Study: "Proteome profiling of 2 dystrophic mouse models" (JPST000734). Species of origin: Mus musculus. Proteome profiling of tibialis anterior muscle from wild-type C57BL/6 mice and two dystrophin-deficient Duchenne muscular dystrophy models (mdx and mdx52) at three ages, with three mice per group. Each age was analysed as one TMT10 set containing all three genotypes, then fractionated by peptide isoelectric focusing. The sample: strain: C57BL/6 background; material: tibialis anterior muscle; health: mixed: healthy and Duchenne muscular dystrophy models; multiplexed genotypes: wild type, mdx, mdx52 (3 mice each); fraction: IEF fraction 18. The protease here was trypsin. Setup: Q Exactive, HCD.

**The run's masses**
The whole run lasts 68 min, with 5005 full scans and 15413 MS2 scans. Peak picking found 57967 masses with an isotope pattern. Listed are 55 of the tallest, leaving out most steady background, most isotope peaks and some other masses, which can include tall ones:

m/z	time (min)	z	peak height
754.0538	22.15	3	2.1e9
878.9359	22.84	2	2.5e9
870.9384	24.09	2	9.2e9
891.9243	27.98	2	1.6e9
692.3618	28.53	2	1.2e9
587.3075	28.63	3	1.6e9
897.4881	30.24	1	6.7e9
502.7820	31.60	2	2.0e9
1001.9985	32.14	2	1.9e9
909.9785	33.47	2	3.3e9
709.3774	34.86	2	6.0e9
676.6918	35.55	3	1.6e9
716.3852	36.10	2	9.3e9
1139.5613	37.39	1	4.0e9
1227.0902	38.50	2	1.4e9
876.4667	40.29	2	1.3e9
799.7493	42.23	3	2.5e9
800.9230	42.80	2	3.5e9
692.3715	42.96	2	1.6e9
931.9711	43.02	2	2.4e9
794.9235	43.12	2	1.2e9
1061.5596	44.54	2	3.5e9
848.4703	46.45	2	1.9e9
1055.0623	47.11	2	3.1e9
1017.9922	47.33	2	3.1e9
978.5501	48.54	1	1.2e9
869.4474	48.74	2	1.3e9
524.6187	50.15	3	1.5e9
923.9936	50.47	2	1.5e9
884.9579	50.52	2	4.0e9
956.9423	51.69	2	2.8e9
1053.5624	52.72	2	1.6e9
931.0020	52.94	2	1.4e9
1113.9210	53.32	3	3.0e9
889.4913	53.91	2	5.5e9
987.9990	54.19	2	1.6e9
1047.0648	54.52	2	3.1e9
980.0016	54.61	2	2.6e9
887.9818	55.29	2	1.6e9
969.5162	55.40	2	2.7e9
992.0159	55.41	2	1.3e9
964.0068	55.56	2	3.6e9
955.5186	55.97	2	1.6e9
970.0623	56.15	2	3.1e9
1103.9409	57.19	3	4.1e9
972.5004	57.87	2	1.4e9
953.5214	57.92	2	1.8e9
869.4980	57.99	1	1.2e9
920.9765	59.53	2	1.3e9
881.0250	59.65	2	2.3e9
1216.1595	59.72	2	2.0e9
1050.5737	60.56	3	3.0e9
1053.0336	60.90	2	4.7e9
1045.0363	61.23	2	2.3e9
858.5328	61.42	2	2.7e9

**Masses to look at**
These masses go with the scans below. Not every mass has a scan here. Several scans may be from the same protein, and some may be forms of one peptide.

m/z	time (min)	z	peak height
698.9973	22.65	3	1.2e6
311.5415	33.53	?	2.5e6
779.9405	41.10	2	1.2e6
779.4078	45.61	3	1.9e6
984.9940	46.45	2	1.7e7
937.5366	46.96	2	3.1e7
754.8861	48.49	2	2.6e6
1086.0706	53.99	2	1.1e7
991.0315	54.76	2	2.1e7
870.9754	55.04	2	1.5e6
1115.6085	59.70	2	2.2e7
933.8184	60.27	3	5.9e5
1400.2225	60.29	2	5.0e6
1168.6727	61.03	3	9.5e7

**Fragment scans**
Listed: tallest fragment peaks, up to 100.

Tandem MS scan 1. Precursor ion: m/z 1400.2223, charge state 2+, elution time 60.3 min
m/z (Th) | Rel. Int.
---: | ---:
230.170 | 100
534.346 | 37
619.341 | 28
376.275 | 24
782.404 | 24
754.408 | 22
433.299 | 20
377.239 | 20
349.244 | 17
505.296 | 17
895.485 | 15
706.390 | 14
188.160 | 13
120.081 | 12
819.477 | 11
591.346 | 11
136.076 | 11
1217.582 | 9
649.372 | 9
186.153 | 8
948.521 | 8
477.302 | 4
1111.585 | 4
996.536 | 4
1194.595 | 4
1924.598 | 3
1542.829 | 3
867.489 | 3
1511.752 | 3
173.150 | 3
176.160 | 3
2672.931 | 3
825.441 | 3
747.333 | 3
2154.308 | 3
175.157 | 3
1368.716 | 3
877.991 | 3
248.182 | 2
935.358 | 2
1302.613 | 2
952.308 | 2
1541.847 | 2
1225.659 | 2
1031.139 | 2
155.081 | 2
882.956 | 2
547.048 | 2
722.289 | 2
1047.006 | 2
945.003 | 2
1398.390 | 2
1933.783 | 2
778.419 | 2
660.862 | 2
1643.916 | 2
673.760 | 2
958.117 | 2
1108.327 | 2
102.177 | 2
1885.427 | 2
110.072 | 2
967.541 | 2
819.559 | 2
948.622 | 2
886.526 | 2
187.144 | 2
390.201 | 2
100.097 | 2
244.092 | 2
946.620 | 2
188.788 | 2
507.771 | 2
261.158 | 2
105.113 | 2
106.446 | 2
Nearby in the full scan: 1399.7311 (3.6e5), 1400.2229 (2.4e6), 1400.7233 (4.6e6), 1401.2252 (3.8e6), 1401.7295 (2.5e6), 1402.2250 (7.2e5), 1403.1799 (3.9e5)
Putative peptide: [TMT6plex]-FQNYLTM[Oxidation]DGFLLYELGDTGK[TMT6plex] (99%)
From: Protein disulfide-isomerase TMX3 (Tmx3, Q8BXZ1)
Explained peaks: 120.081 F immonium, 136.076 Y immonium, 230.170 cleaved tag, 261.158 internal FL, 349.244 a1, 376.275 y1, 377.239 b1, 433.299 y2, 477.302 a2, 505.296 b2, 534.346 y3, 591.346 a3, 619.341 b3, 649.372 y4, 660.862 y10-NH3++, 706.390 y5, 754.408 a4, 782.404 b4, 819.477 y6, 867.489 a5, 895.485 b5, 948.521 y7, 996.536 b6, 1111.585 y8, 1194.595 b8-CH4SO, 1541.847 y12

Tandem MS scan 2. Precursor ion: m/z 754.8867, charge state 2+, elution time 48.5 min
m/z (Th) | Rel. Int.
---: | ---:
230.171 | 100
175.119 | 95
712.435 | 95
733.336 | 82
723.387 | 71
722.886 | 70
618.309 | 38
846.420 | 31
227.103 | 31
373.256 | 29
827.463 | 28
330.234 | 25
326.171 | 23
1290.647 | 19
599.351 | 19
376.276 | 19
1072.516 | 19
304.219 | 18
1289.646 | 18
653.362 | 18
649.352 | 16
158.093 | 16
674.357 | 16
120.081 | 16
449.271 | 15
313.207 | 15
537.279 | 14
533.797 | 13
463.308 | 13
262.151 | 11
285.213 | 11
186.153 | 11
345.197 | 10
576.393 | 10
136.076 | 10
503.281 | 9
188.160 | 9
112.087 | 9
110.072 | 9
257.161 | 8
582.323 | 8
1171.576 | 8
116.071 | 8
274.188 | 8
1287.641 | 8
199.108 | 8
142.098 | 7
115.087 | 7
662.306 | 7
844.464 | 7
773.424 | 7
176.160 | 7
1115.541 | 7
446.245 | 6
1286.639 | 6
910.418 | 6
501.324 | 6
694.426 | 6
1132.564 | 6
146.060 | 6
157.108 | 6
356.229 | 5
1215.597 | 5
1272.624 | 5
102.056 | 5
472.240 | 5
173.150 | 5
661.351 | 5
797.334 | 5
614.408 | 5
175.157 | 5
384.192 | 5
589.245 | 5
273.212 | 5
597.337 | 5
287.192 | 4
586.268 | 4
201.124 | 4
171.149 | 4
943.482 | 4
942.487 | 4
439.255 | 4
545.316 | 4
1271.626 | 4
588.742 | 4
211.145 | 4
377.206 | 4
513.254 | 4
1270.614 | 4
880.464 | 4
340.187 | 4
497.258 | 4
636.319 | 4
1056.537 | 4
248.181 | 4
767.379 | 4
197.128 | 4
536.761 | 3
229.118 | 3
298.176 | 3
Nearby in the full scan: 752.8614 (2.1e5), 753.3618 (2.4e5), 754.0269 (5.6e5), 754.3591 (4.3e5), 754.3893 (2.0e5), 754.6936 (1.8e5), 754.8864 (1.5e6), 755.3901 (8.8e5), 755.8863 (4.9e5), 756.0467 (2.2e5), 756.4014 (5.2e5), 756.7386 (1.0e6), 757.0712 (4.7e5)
Putative peptide: [TMT6plex]-M[Oxidation]W[Trp->Kynurenin]DDLPEVVR (90%)
From: D-beta-hydroxybutyrate dehydrogenase, mitochondrial (Bdh1, Q80XN0)
Explained peaks: 102.056 E immonium, 112.087 R-NH3 immonium, 157.108 y1-H2O, 158.093 y1-NH3, 175.119 y1, 230.171 cleaved tag, 257.161 y2-NH3, 274.188 y2, 326.171 internal DLP, 340.187 internal LPE, 356.229 y3-NH3, 373.256 y3, 377.206 b1, 439.255 internal LPEV, 503.281 b2-CH4SO, 582.323 y5-NH3, 599.351 y5, 618.309 b3-CH4SO, 694.426 y6-H2O, 712.435 y6, 722.886 precursor-CH4SO++, 723.387 precursor-CH4SO++ isotope, 733.336 b4-CH4SO, 797.334 b4, 827.463 y7, 846.420 b5-CH4SO, 910.418 b5, 942.487 y8, 943.482 y8 isotope, 1072.516 b7-CH4SO, 1115.541 y9-NH3, 1132.564 y9

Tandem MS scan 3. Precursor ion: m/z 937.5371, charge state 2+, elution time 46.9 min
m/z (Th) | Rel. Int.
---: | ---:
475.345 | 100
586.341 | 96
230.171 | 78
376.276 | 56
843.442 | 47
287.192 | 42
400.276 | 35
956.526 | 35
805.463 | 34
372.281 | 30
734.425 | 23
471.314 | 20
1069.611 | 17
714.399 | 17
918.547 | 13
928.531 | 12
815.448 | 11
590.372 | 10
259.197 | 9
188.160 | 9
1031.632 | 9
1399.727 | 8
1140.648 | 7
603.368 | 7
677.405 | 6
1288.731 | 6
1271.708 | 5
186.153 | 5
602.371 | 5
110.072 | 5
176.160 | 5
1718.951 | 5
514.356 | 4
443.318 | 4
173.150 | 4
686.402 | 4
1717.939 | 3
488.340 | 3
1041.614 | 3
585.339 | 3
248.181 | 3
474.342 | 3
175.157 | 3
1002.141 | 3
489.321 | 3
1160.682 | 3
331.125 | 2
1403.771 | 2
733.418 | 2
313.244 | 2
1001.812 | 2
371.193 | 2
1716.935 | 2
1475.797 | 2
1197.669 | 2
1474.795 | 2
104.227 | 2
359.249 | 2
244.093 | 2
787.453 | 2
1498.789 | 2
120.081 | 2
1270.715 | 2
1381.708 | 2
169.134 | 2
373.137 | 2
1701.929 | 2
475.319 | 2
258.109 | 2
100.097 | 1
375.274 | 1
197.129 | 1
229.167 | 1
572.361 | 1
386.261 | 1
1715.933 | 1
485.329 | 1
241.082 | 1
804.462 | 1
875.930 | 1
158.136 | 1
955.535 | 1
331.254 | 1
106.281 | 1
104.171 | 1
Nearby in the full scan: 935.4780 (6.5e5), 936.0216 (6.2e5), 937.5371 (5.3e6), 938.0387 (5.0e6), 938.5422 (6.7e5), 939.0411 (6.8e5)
Putative peptide: [TMT6plex]-GIADQELIAGSDVK[TMT6plex] (99%)
From: Xin actin-binding repeat-containing protein 2 (Xirp2, Q4U4S6)
Explained peaks: 230.171 cleaved tag, 244.093 internal DQ, 258.109 internal QE, 259.197 a1, 287.192 b1, 331.125 internal AGSD, 359.249 y1-NH3, 371.193 internal QEL, 372.281 a2, 373.137 internal DQE, 376.276 y1, 400.276 b2, 443.318 a3, 471.314 b3, 475.345 y2, 572.361 y3-H2O, 586.341 b4, 590.372 y3, 677.405 y4, 686.402 a5, 714.399 b5, 734.425 y5, 787.453 y6-H2O, 805.463 y6, 815.448 a6, 843.442 b6, 918.547 y7, 928.531 precursor-H2O++, 956.526 b7, 1031.632 y8, 1041.614 a8, 1069.611 b8, 1140.648 b9, 1160.682 y9, 1197.669 b10, 1270.715 y10-H2O, 1271.708 y10-NH3, 1288.731 y10, 1381.708 b12-H2O, 1399.727 b12, 1403.771 y11, 1474.795 y12, 1475.797 y12 isotope, 1498.789 b13

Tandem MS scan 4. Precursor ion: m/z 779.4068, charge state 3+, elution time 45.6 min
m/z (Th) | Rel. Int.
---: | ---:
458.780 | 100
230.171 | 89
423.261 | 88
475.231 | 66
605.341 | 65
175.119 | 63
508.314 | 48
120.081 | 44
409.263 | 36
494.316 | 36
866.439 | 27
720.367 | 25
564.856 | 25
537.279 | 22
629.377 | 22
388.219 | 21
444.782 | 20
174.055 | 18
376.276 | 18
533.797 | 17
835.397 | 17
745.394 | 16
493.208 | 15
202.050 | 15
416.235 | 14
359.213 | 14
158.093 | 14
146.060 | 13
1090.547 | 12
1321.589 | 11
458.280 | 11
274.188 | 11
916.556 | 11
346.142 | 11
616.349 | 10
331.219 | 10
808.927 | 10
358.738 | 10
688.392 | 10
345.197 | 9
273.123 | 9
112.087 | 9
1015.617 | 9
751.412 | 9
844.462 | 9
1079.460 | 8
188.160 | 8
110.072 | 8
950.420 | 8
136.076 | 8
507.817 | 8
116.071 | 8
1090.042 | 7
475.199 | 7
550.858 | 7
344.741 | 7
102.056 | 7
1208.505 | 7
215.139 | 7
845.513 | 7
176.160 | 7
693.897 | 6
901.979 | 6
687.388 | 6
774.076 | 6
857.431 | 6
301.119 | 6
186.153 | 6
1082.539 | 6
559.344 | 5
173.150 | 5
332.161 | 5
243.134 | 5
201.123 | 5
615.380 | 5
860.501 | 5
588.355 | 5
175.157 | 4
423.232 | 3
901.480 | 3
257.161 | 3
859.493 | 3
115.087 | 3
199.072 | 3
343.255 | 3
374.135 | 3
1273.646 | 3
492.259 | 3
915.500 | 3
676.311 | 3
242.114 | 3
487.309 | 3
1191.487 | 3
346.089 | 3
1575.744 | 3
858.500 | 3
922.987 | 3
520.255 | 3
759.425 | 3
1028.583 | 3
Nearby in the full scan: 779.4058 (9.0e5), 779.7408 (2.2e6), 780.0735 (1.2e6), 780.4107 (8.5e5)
Putative peptide: [TMT6plex]-EK[TMT6plex]EAVLEEDDDLW[Dioxidation]VR (90%)
From: Syntaxin-binding protein 3 (Stxbp3, Q60770)
Explained peaks: 102.056 E immonium, 112.087 R-NH3 immonium, 158.093 y1-NH3, 175.119 y1, 215.139 internal LE-CO, 230.171 cleaved tag, 243.134 internal LE, 257.161 y2-NH3, 274.188 y2, 331.219 a1, 332.161 internal LW[Dioxidation], 346.089 internal DDD, 358.738 b2++, 359.213 b1, 423.261 b3++, 458.780 b4++, 475.231 y3-NH3, 487.309 internal K[TMT6plex]E, 492.259 y3, 508.314 b5++, 564.856 b6++, 605.341 y4, 629.377 b7++, 693.897 b8++, 720.367 y5, 751.412 b9++, 808.927 b10++, 835.397 y6, 845.513 b3, 857.431 b11-H2O++, 866.439 b11++, 916.556 b4, 922.987 b12++, 950.420 y7, 1015.617 b5, 1079.460 y8, 1191.487 y9-NH3, 1208.505 y9, 1321.589 y10

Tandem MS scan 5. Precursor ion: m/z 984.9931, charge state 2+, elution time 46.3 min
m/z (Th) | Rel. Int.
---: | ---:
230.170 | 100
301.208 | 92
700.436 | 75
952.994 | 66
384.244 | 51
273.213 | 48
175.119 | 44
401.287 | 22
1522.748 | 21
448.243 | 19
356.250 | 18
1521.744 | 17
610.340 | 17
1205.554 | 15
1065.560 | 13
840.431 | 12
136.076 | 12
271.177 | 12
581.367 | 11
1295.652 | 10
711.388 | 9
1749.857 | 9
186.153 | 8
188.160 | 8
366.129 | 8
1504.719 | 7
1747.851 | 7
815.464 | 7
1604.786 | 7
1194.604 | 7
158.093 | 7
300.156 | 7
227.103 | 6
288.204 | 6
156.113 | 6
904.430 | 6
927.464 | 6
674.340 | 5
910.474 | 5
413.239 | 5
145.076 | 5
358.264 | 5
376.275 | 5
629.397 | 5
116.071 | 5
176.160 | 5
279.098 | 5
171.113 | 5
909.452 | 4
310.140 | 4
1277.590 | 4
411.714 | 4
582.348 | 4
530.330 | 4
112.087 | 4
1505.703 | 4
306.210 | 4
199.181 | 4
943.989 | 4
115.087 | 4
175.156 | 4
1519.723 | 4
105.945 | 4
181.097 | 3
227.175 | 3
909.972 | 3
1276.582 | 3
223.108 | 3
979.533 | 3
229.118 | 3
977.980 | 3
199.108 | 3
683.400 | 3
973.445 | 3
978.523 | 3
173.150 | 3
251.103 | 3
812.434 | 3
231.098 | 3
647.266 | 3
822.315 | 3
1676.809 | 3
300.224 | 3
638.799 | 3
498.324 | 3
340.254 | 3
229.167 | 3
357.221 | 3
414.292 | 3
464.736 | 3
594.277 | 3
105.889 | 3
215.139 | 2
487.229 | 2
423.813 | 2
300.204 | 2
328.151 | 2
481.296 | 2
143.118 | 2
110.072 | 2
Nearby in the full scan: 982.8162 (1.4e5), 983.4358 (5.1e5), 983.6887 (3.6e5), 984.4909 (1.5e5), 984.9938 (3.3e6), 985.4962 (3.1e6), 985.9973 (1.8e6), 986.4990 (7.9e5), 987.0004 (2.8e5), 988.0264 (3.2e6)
Putative peptide: [TMT6plex]-AM[Oxidation]PETESYDAVEIIR (99%)
From: Xin actin-binding repeat-containing protein 2 (Xirp2, Q4U4S6)
Explained peaks: 112.087 R-NH3 immonium, 136.076 Y immonium, 143.118 internal AV-CO, 158.093 y1-NH3, 171.113 internal AV, 175.119 y1, 199.108 internal PE-CO, 199.181 internal II-CO, 223.108 internal SY-CO, 227.103 internal PE, 227.175 internal II, 229.118 internal VE, 230.170 cleaved tag, 231.098 internal ET, 251.103 internal SY, 271.177 y2-NH3, 273.213 a1, 279.098 internal YD, 288.204 y2, 300.156 internal AVE, 301.208 b1, 310.140 internal PET-H2O, 328.151 internal PET, 366.129 internal SYD, 384.244 b2-CH4SO, 401.287 y3, 413.239 internal AVEI, 448.243 b2, 481.296 b3-CH4SO, 530.330 y4, 610.340 b4-CH4SO, 629.397 y5, 674.340 b4, 700.436 y6, 711.388 b5-CH4SO, 815.464 y7, 840.431 b6-CH4SO, 904.430 b6, 927.464 b7-CH4SO, 952.994 precursor-CH4SO++, 973.445 b7-H2O, 978.523 y8, 979.533 y8 isotope, 1065.560 y9, 1194.604 y10, 1205.554 b9-CH4SO, 1295.652 y11, 1504.719 y13-NH3, 1521.744 y13, 1522.748 y13 isotope, 1604.786 y14-CH4SO

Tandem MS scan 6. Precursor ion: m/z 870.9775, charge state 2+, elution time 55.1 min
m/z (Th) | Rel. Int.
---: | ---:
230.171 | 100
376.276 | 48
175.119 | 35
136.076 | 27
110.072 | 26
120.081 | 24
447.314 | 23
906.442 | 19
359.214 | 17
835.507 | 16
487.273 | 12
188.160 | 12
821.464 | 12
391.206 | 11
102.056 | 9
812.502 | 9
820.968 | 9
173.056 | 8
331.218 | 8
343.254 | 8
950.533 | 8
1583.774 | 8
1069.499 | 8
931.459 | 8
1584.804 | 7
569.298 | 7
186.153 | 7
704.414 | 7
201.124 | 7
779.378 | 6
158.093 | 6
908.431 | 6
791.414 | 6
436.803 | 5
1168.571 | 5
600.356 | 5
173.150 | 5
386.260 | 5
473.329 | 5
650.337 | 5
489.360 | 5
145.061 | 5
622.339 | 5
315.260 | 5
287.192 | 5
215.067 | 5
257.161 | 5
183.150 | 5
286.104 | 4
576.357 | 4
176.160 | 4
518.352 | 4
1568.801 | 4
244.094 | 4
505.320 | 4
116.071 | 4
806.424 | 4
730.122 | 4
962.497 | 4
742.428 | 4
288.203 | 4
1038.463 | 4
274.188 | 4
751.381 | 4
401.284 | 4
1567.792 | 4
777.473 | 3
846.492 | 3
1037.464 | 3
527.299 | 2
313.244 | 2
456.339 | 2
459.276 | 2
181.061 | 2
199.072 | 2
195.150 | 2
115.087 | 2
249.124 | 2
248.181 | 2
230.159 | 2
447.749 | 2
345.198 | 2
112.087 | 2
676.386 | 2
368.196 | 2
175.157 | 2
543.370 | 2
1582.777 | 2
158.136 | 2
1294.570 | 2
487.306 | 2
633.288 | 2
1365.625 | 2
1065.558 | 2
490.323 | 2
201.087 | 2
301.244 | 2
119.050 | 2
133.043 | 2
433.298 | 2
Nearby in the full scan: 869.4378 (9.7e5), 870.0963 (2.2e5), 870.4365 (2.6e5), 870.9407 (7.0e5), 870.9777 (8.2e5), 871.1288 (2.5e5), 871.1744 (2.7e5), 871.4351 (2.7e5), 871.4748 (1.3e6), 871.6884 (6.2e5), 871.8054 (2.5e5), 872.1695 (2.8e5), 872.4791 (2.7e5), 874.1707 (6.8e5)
Putative peptide: [TMT6plex]-AFK[Succinyl]DDYVVSLVR (90%)
From: Large ribosomal subunit protein mL39 (Mrpl39, Q9JKF7)
Explained peaks: 112.087 R-NH3 immonium, 120.081 F immonium, 136.076 Y immonium, 158.093 y1-NH3, 175.119 y1, 230.171 cleaved tag, 257.161 y2-NH3, 274.188 y2, 676.386 b3, 791.414 b4, 835.507 y7, 906.442 b5, 950.533 y8, 1065.558 y9, 1069.499 b6, 1168.571 b7

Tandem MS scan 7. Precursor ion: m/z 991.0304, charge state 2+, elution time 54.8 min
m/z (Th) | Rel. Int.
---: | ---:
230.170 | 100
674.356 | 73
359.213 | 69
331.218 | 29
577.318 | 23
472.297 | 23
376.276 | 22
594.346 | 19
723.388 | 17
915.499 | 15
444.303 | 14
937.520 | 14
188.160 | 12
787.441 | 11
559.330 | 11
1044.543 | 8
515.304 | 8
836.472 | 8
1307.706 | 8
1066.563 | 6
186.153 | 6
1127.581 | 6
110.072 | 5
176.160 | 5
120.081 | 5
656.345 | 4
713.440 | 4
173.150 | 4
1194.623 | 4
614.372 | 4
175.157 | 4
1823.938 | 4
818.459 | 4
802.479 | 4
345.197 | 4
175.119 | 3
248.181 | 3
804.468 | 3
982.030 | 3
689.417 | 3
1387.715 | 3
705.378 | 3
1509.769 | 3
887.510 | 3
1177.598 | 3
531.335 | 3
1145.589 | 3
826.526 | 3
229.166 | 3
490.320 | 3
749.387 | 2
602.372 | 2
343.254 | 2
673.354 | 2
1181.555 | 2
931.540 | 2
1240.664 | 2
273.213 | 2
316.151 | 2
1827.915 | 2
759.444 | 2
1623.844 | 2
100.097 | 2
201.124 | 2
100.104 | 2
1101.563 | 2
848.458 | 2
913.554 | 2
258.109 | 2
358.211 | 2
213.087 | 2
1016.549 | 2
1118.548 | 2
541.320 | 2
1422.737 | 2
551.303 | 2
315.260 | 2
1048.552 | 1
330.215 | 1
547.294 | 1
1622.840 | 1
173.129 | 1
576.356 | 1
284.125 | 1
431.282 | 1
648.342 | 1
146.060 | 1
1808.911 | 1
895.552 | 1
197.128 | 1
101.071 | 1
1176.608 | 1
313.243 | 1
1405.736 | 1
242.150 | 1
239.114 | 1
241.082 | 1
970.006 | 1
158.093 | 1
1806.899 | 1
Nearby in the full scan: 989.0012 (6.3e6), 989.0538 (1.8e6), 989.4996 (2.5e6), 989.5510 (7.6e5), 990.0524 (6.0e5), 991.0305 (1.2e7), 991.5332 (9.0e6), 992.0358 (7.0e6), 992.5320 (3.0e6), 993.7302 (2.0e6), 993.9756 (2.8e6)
Putative peptide: [TMT6plex]-EISDLQETIEW[Dioxidation]K[TMT6plex] (90%)
From: Isoform 2 of Leucine-rich repeat flightless-interacting protein 1 (Lrrfip1, Q3UZ39-2) (or a close relative)
Explained peaks: 101.071 Q immonium, 173.129 internal IS-CO, 201.124 internal IS, 230.170 cleaved tag, 242.150 internal LQ, 258.109 internal QE, 316.151 internal ISD, 331.218 a1, 359.213 b1, 376.276 y1, 444.303 a2, 472.297 b2, 531.335 a3, 541.320 b3-H2O, 559.330 b3, 577.318 y2-NH3, 594.346 y2, 656.345 b4-H2O, 674.356 b4, 705.378 y3-H2O, 723.388 y3, 759.444 a5, 787.441 b5, 818.459 y4-H2O, 836.472 y4, 887.510 a6, 915.499 b6, 937.520 y5, 982.030 precursor-H2O++, 1016.549 a7, 1044.543 b7, 1048.552 y6-H2O, 1066.563 y6, 1127.581 b8-H2O, 1145.589 b8, 1176.608 y7-H2O, 1177.598 y7-NH3, 1194.623 y7, 1240.664 b9-H2O, 1307.706 y8, 1387.715 b10, 1422.737 y9, 1509.769 y10, 1622.840 y11, 1623.844 y11 isotope

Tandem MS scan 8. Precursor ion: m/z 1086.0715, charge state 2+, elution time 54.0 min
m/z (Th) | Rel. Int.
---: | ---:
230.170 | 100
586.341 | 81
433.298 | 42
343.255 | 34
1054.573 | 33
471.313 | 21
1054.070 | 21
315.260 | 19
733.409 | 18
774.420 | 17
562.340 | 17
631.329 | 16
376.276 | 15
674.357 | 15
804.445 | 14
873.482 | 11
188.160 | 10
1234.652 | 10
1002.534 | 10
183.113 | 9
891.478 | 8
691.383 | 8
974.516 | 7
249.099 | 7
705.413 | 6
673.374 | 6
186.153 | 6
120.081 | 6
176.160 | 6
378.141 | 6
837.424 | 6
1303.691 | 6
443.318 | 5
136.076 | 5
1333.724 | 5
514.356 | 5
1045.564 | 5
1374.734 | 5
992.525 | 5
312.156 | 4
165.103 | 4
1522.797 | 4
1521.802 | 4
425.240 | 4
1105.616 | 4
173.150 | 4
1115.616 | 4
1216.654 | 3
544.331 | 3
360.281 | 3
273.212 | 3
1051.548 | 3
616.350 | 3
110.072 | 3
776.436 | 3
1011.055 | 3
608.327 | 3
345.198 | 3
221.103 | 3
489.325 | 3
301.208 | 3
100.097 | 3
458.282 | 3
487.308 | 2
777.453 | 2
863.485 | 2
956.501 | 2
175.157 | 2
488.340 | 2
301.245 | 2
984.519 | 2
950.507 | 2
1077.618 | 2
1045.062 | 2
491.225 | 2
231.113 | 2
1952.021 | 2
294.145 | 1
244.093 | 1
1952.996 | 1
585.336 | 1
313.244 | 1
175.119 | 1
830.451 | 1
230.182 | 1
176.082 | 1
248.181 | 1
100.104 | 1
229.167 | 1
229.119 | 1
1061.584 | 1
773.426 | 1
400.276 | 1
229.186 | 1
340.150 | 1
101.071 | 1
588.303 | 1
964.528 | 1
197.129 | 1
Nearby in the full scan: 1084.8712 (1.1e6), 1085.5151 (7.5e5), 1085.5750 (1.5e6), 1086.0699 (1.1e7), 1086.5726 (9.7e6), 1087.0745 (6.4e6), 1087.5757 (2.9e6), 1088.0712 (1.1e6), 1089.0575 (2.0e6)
Putative peptide: [TMT6plex]-LQDFASTIEVM[Oxidation]EEGK[TMT6plex] (99%)
From: Myosin-11 (Myh11, O08638)
Explained peaks: 101.071 Q immonium, 120.081 F immonium, 229.119 internal EV, 230.170 cleaved tag, 244.093 internal QD, 315.260 a1, 343.255 b1, 376.276 y1, 433.298 y2, 443.318 a2, 471.313 b2, 544.331 y3-H2O, 562.340 y3, 586.341 b3, 673.374 y4-H2O, 674.357 y4-NH3, 691.383 y4, 705.413 a4, 733.409 b4, 774.420 y5-CH4SO, 804.445 b5, 863.485 a6, 891.478 b6, 964.528 a7, 974.516 b7-H2O, 992.525 b7, 1002.534 y7-CH4SO, 1054.070 precursor-CH4SO++, 1054.573 precursor-CH4SO++ isotope, 1077.618 a8, 1105.616 b8, 1115.616 y8-CH4SO, 1234.652 b9, 1303.691 y10-CH4SO, 1333.724 b10, 1374.734 y11-CH4SO, 1521.802 y12-CH4SO, 1522.797 y12-CH4SO isotope

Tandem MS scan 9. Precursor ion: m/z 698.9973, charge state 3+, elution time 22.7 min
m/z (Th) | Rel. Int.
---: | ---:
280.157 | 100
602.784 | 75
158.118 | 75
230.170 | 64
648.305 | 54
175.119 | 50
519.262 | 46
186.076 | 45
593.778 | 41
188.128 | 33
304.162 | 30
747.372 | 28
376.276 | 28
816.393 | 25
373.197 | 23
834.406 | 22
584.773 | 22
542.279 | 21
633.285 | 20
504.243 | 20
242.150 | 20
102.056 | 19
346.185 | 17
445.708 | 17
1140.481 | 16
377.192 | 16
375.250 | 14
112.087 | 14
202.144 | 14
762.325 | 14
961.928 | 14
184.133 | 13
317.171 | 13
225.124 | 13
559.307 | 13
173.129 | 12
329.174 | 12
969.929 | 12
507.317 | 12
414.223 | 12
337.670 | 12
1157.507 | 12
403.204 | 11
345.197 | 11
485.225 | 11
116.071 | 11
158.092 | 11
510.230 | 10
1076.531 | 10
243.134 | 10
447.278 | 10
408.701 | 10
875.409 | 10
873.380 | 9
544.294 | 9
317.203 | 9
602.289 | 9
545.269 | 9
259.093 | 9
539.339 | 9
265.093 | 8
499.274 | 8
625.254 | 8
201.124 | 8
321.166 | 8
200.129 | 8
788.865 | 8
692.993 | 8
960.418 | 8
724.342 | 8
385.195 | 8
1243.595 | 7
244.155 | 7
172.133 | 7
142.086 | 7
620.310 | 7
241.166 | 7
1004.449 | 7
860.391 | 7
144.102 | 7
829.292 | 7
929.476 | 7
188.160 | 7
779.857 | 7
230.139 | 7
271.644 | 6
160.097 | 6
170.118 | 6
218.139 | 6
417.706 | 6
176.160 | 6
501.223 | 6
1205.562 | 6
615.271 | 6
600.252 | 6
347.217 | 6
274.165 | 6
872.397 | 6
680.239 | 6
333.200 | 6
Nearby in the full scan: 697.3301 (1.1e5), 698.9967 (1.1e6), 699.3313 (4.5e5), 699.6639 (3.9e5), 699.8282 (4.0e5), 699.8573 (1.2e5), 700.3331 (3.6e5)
Putative peptide: [TMT6plex]-SSDEVSLEESEDGRGNR (99%)
From: FERM, ARHGEF and pleckstrin domain-containing protein 2 (Farp2, Q91VS8)
Explained peaks: 102.056 E immonium, 112.087 R-NH3 immonium, 158.092 y1-NH3, 175.119 y1, 230.170 cleaved tag, 243.134 y4-NH3++, 271.644 y5-NH3++, 280.157 y5++, 317.203 b1, 337.670 y6++, 346.185 y3, 385.195 internal GRGN, 445.708 y8++, 501.223 y9-H2O++, 510.230 y9++, 519.262 b3, 542.279 y5-NH3, 559.307 y5, 620.310 a4, 648.305 b4, 692.993 precursor-H2O+++, 724.342 y13++, 747.372 b5, 779.857 y14-H2O++, 788.865 y14++, 816.393 b6-H2O, 834.406 b6, 872.397 y8-H2O, 873.380 y8-NH3, 875.409 b14++, 929.476 b7-H2O, 1076.531 b8

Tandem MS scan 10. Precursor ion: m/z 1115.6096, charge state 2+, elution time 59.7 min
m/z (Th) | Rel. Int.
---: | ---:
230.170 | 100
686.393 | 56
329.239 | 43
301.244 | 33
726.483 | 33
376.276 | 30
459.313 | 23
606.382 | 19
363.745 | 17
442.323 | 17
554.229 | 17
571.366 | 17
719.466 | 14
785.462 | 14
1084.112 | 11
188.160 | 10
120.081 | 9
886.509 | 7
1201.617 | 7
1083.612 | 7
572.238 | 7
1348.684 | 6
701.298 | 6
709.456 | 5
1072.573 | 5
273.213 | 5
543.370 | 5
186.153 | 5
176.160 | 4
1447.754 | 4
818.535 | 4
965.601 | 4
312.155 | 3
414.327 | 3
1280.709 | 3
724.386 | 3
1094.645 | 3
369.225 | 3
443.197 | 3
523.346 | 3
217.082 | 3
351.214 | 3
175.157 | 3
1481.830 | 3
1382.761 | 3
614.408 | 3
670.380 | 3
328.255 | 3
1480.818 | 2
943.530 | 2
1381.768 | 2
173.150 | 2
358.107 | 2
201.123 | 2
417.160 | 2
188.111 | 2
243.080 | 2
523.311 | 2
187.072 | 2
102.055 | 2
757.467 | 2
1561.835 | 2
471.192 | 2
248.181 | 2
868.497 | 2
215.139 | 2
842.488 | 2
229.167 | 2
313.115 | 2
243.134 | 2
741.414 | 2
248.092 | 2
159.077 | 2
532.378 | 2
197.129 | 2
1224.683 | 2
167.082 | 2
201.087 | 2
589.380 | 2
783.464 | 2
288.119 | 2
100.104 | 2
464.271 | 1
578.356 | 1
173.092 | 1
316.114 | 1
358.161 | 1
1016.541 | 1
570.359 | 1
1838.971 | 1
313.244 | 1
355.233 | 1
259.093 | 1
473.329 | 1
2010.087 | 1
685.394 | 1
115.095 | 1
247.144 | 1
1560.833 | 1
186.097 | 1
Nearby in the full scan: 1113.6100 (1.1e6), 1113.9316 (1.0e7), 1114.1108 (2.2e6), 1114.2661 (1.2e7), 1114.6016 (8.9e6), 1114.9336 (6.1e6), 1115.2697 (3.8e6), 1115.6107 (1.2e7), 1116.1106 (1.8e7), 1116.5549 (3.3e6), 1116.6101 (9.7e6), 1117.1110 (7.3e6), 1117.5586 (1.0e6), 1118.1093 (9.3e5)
Putative peptide: [TMT6plex]-VLEDVTGEEFVLFM[Oxidation]K[TMT6plex] (99%)
From: Apoptosis inhibitor 5 (Api5, O35841)
Explained peaks: 102.055 E immonium, 120.081 F immonium, 230.170 cleaved tag, 288.119 internal TGE, 301.244 a1, 316.114 internal GEE, 329.239 b1, 358.161 internal LED, 376.276 y1, 414.327 a2, 417.160 internal TGEE, 442.323 b2, 459.313 y2-CH4SO, 523.311 y2, 543.370 a3, 571.366 b3, 606.382 y3-CH4SO, 670.380 y3, 686.393 b4, 719.466 y4-CH4SO, 757.467 a5, 783.464 y4, 785.462 b5, 818.535 y5-CH4SO, 868.497 b6-H2O, 886.509 b6, 943.530 b7, 965.601 y6-CH4SO, 1072.573 b8, 1083.612 precursor-CH4SO++, 1084.112 precursor-CH4SO++ isotope, 1094.645 y7-CH4SO, 1201.617 b9, 1280.709 y9-CH4SO, 1348.684 b10, 1447.754 b11, 1480.818 y11-CH4SO, 1481.830 y11-CH4SO isotope, 1560.833 b12, 1561.835 b12 isotope

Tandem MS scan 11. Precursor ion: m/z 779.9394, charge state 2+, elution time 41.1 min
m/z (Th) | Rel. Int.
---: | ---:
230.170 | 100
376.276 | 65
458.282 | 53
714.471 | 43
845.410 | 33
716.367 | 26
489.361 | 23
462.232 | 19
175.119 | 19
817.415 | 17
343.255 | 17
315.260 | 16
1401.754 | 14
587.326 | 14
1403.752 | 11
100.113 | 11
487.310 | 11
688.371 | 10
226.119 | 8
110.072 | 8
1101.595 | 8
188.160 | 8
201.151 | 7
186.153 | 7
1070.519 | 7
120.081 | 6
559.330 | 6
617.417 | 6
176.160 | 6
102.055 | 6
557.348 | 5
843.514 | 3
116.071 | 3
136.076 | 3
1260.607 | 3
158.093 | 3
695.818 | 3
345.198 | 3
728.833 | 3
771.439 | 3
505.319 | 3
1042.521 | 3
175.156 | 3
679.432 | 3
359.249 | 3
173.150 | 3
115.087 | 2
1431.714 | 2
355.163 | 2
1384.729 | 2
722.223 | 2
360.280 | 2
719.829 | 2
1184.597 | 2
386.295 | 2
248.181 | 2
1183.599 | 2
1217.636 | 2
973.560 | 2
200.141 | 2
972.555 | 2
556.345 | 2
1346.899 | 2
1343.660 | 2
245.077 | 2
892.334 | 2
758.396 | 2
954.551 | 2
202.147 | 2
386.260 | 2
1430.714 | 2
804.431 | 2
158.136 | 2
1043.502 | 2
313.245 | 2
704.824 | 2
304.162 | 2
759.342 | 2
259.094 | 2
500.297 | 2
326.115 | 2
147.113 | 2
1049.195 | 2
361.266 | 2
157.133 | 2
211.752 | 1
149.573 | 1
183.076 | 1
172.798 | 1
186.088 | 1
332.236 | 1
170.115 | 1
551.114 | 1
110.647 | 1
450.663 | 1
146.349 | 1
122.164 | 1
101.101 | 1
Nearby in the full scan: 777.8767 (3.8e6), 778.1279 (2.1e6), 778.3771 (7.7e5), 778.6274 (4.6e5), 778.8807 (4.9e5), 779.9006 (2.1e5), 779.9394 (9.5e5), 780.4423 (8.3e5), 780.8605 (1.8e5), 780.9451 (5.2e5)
Putative peptide: [TMT6plex]-LDEEEPQLK[TMT6plex] (99%)
From: 26S proteasome non-ATPase regulatory subunit 1 (Psmd1, Q3TXS7)
Explained peaks: 102.055 E immonium, 226.119 internal PQ, 230.170 cleaved tag, 245.077 internal DE, 259.094 internal EE, 315.260 a1, 343.255 b1, 355.163 internal EPQ, 359.249 y1-NH3, 376.276 y1, 458.282 b2, 489.361 y2, 559.330 a3, 587.326 b3, 617.417 y3, 688.371 a4, 714.471 y4, 716.367 b4, 817.415 a5, 843.514 y5, 845.410 b5, 954.551 y6-H2O, 972.555 y6, 973.560 y6 isotope, 1042.521 a7, 1070.519 b7, 1101.595 y7, 1183.599 b8, 1184.597 b8 isotope

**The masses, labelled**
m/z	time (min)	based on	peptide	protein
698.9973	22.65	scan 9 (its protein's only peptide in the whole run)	[TMT6plex]-SSDEVSLEESEDGRGNR	Farp2 (rests on one peptide)
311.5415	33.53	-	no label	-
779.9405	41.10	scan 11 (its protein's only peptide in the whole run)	[TMT6plex]-LDEEEPQLK[TMT6plex]	Psmd1 (rests on one peptide)
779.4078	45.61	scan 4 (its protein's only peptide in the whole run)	[TMT6plex]-EK[TMT6plex]EAVLEEDDDLW[Dioxidation]VR	Stxbp3 (rests on one peptide)
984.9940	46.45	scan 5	[TMT6plex]-AM[Oxidation]PETESYDAVEIIR	Xirp2
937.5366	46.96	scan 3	[TMT6plex]-GIADQELIAGSDVK[TMT6plex]	Xirp2
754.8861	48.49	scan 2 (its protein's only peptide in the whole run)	[TMT6plex]-M[Oxidation]W[Trp->Kynurenin]DDLPEVVR	Bdh1 (rests on one peptide)
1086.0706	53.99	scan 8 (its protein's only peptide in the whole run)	[TMT6plex]-LQDFASTIEVM[Oxidation]EEGK[TMT6plex]	Myh11 (rests on one peptide)
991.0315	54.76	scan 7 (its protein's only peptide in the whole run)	[TMT6plex]-EISDLQETIEW[Dioxidation]K[TMT6plex]	Lrrfip1 (or a close relative) (rests on one peptide)
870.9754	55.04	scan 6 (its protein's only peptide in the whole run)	[TMT6plex]-AFK[Succinyl]DDYVVSLVR	Mrpl39 (rests on one peptide)
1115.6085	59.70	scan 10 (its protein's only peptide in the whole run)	[TMT6plex]-VLEDVTGEEFVLFM[Oxidation]K[TMT6plex]	Api5 (rests on one peptide)
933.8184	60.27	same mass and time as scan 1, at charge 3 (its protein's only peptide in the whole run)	[TMT6plex]-FQNYLTM[Oxidation]DGFLLYELGDTGK[TMT6plex]	Tmx3 (rests on one peptide)
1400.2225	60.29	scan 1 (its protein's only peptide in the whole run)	[TMT6plex]-FQNYLTM[Oxidation]DGFLLYELGDTGK[TMT6plex]	Tmx3 (rests on one peptide)
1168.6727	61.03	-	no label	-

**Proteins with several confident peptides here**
- Scans 3 and 5: 2 peptides of Xin actin-binding repeat-containing protein 2 (Xirp2, Q4U4S6). These scans cover residues 373-386 and 3023-3037 of its 3784 residues.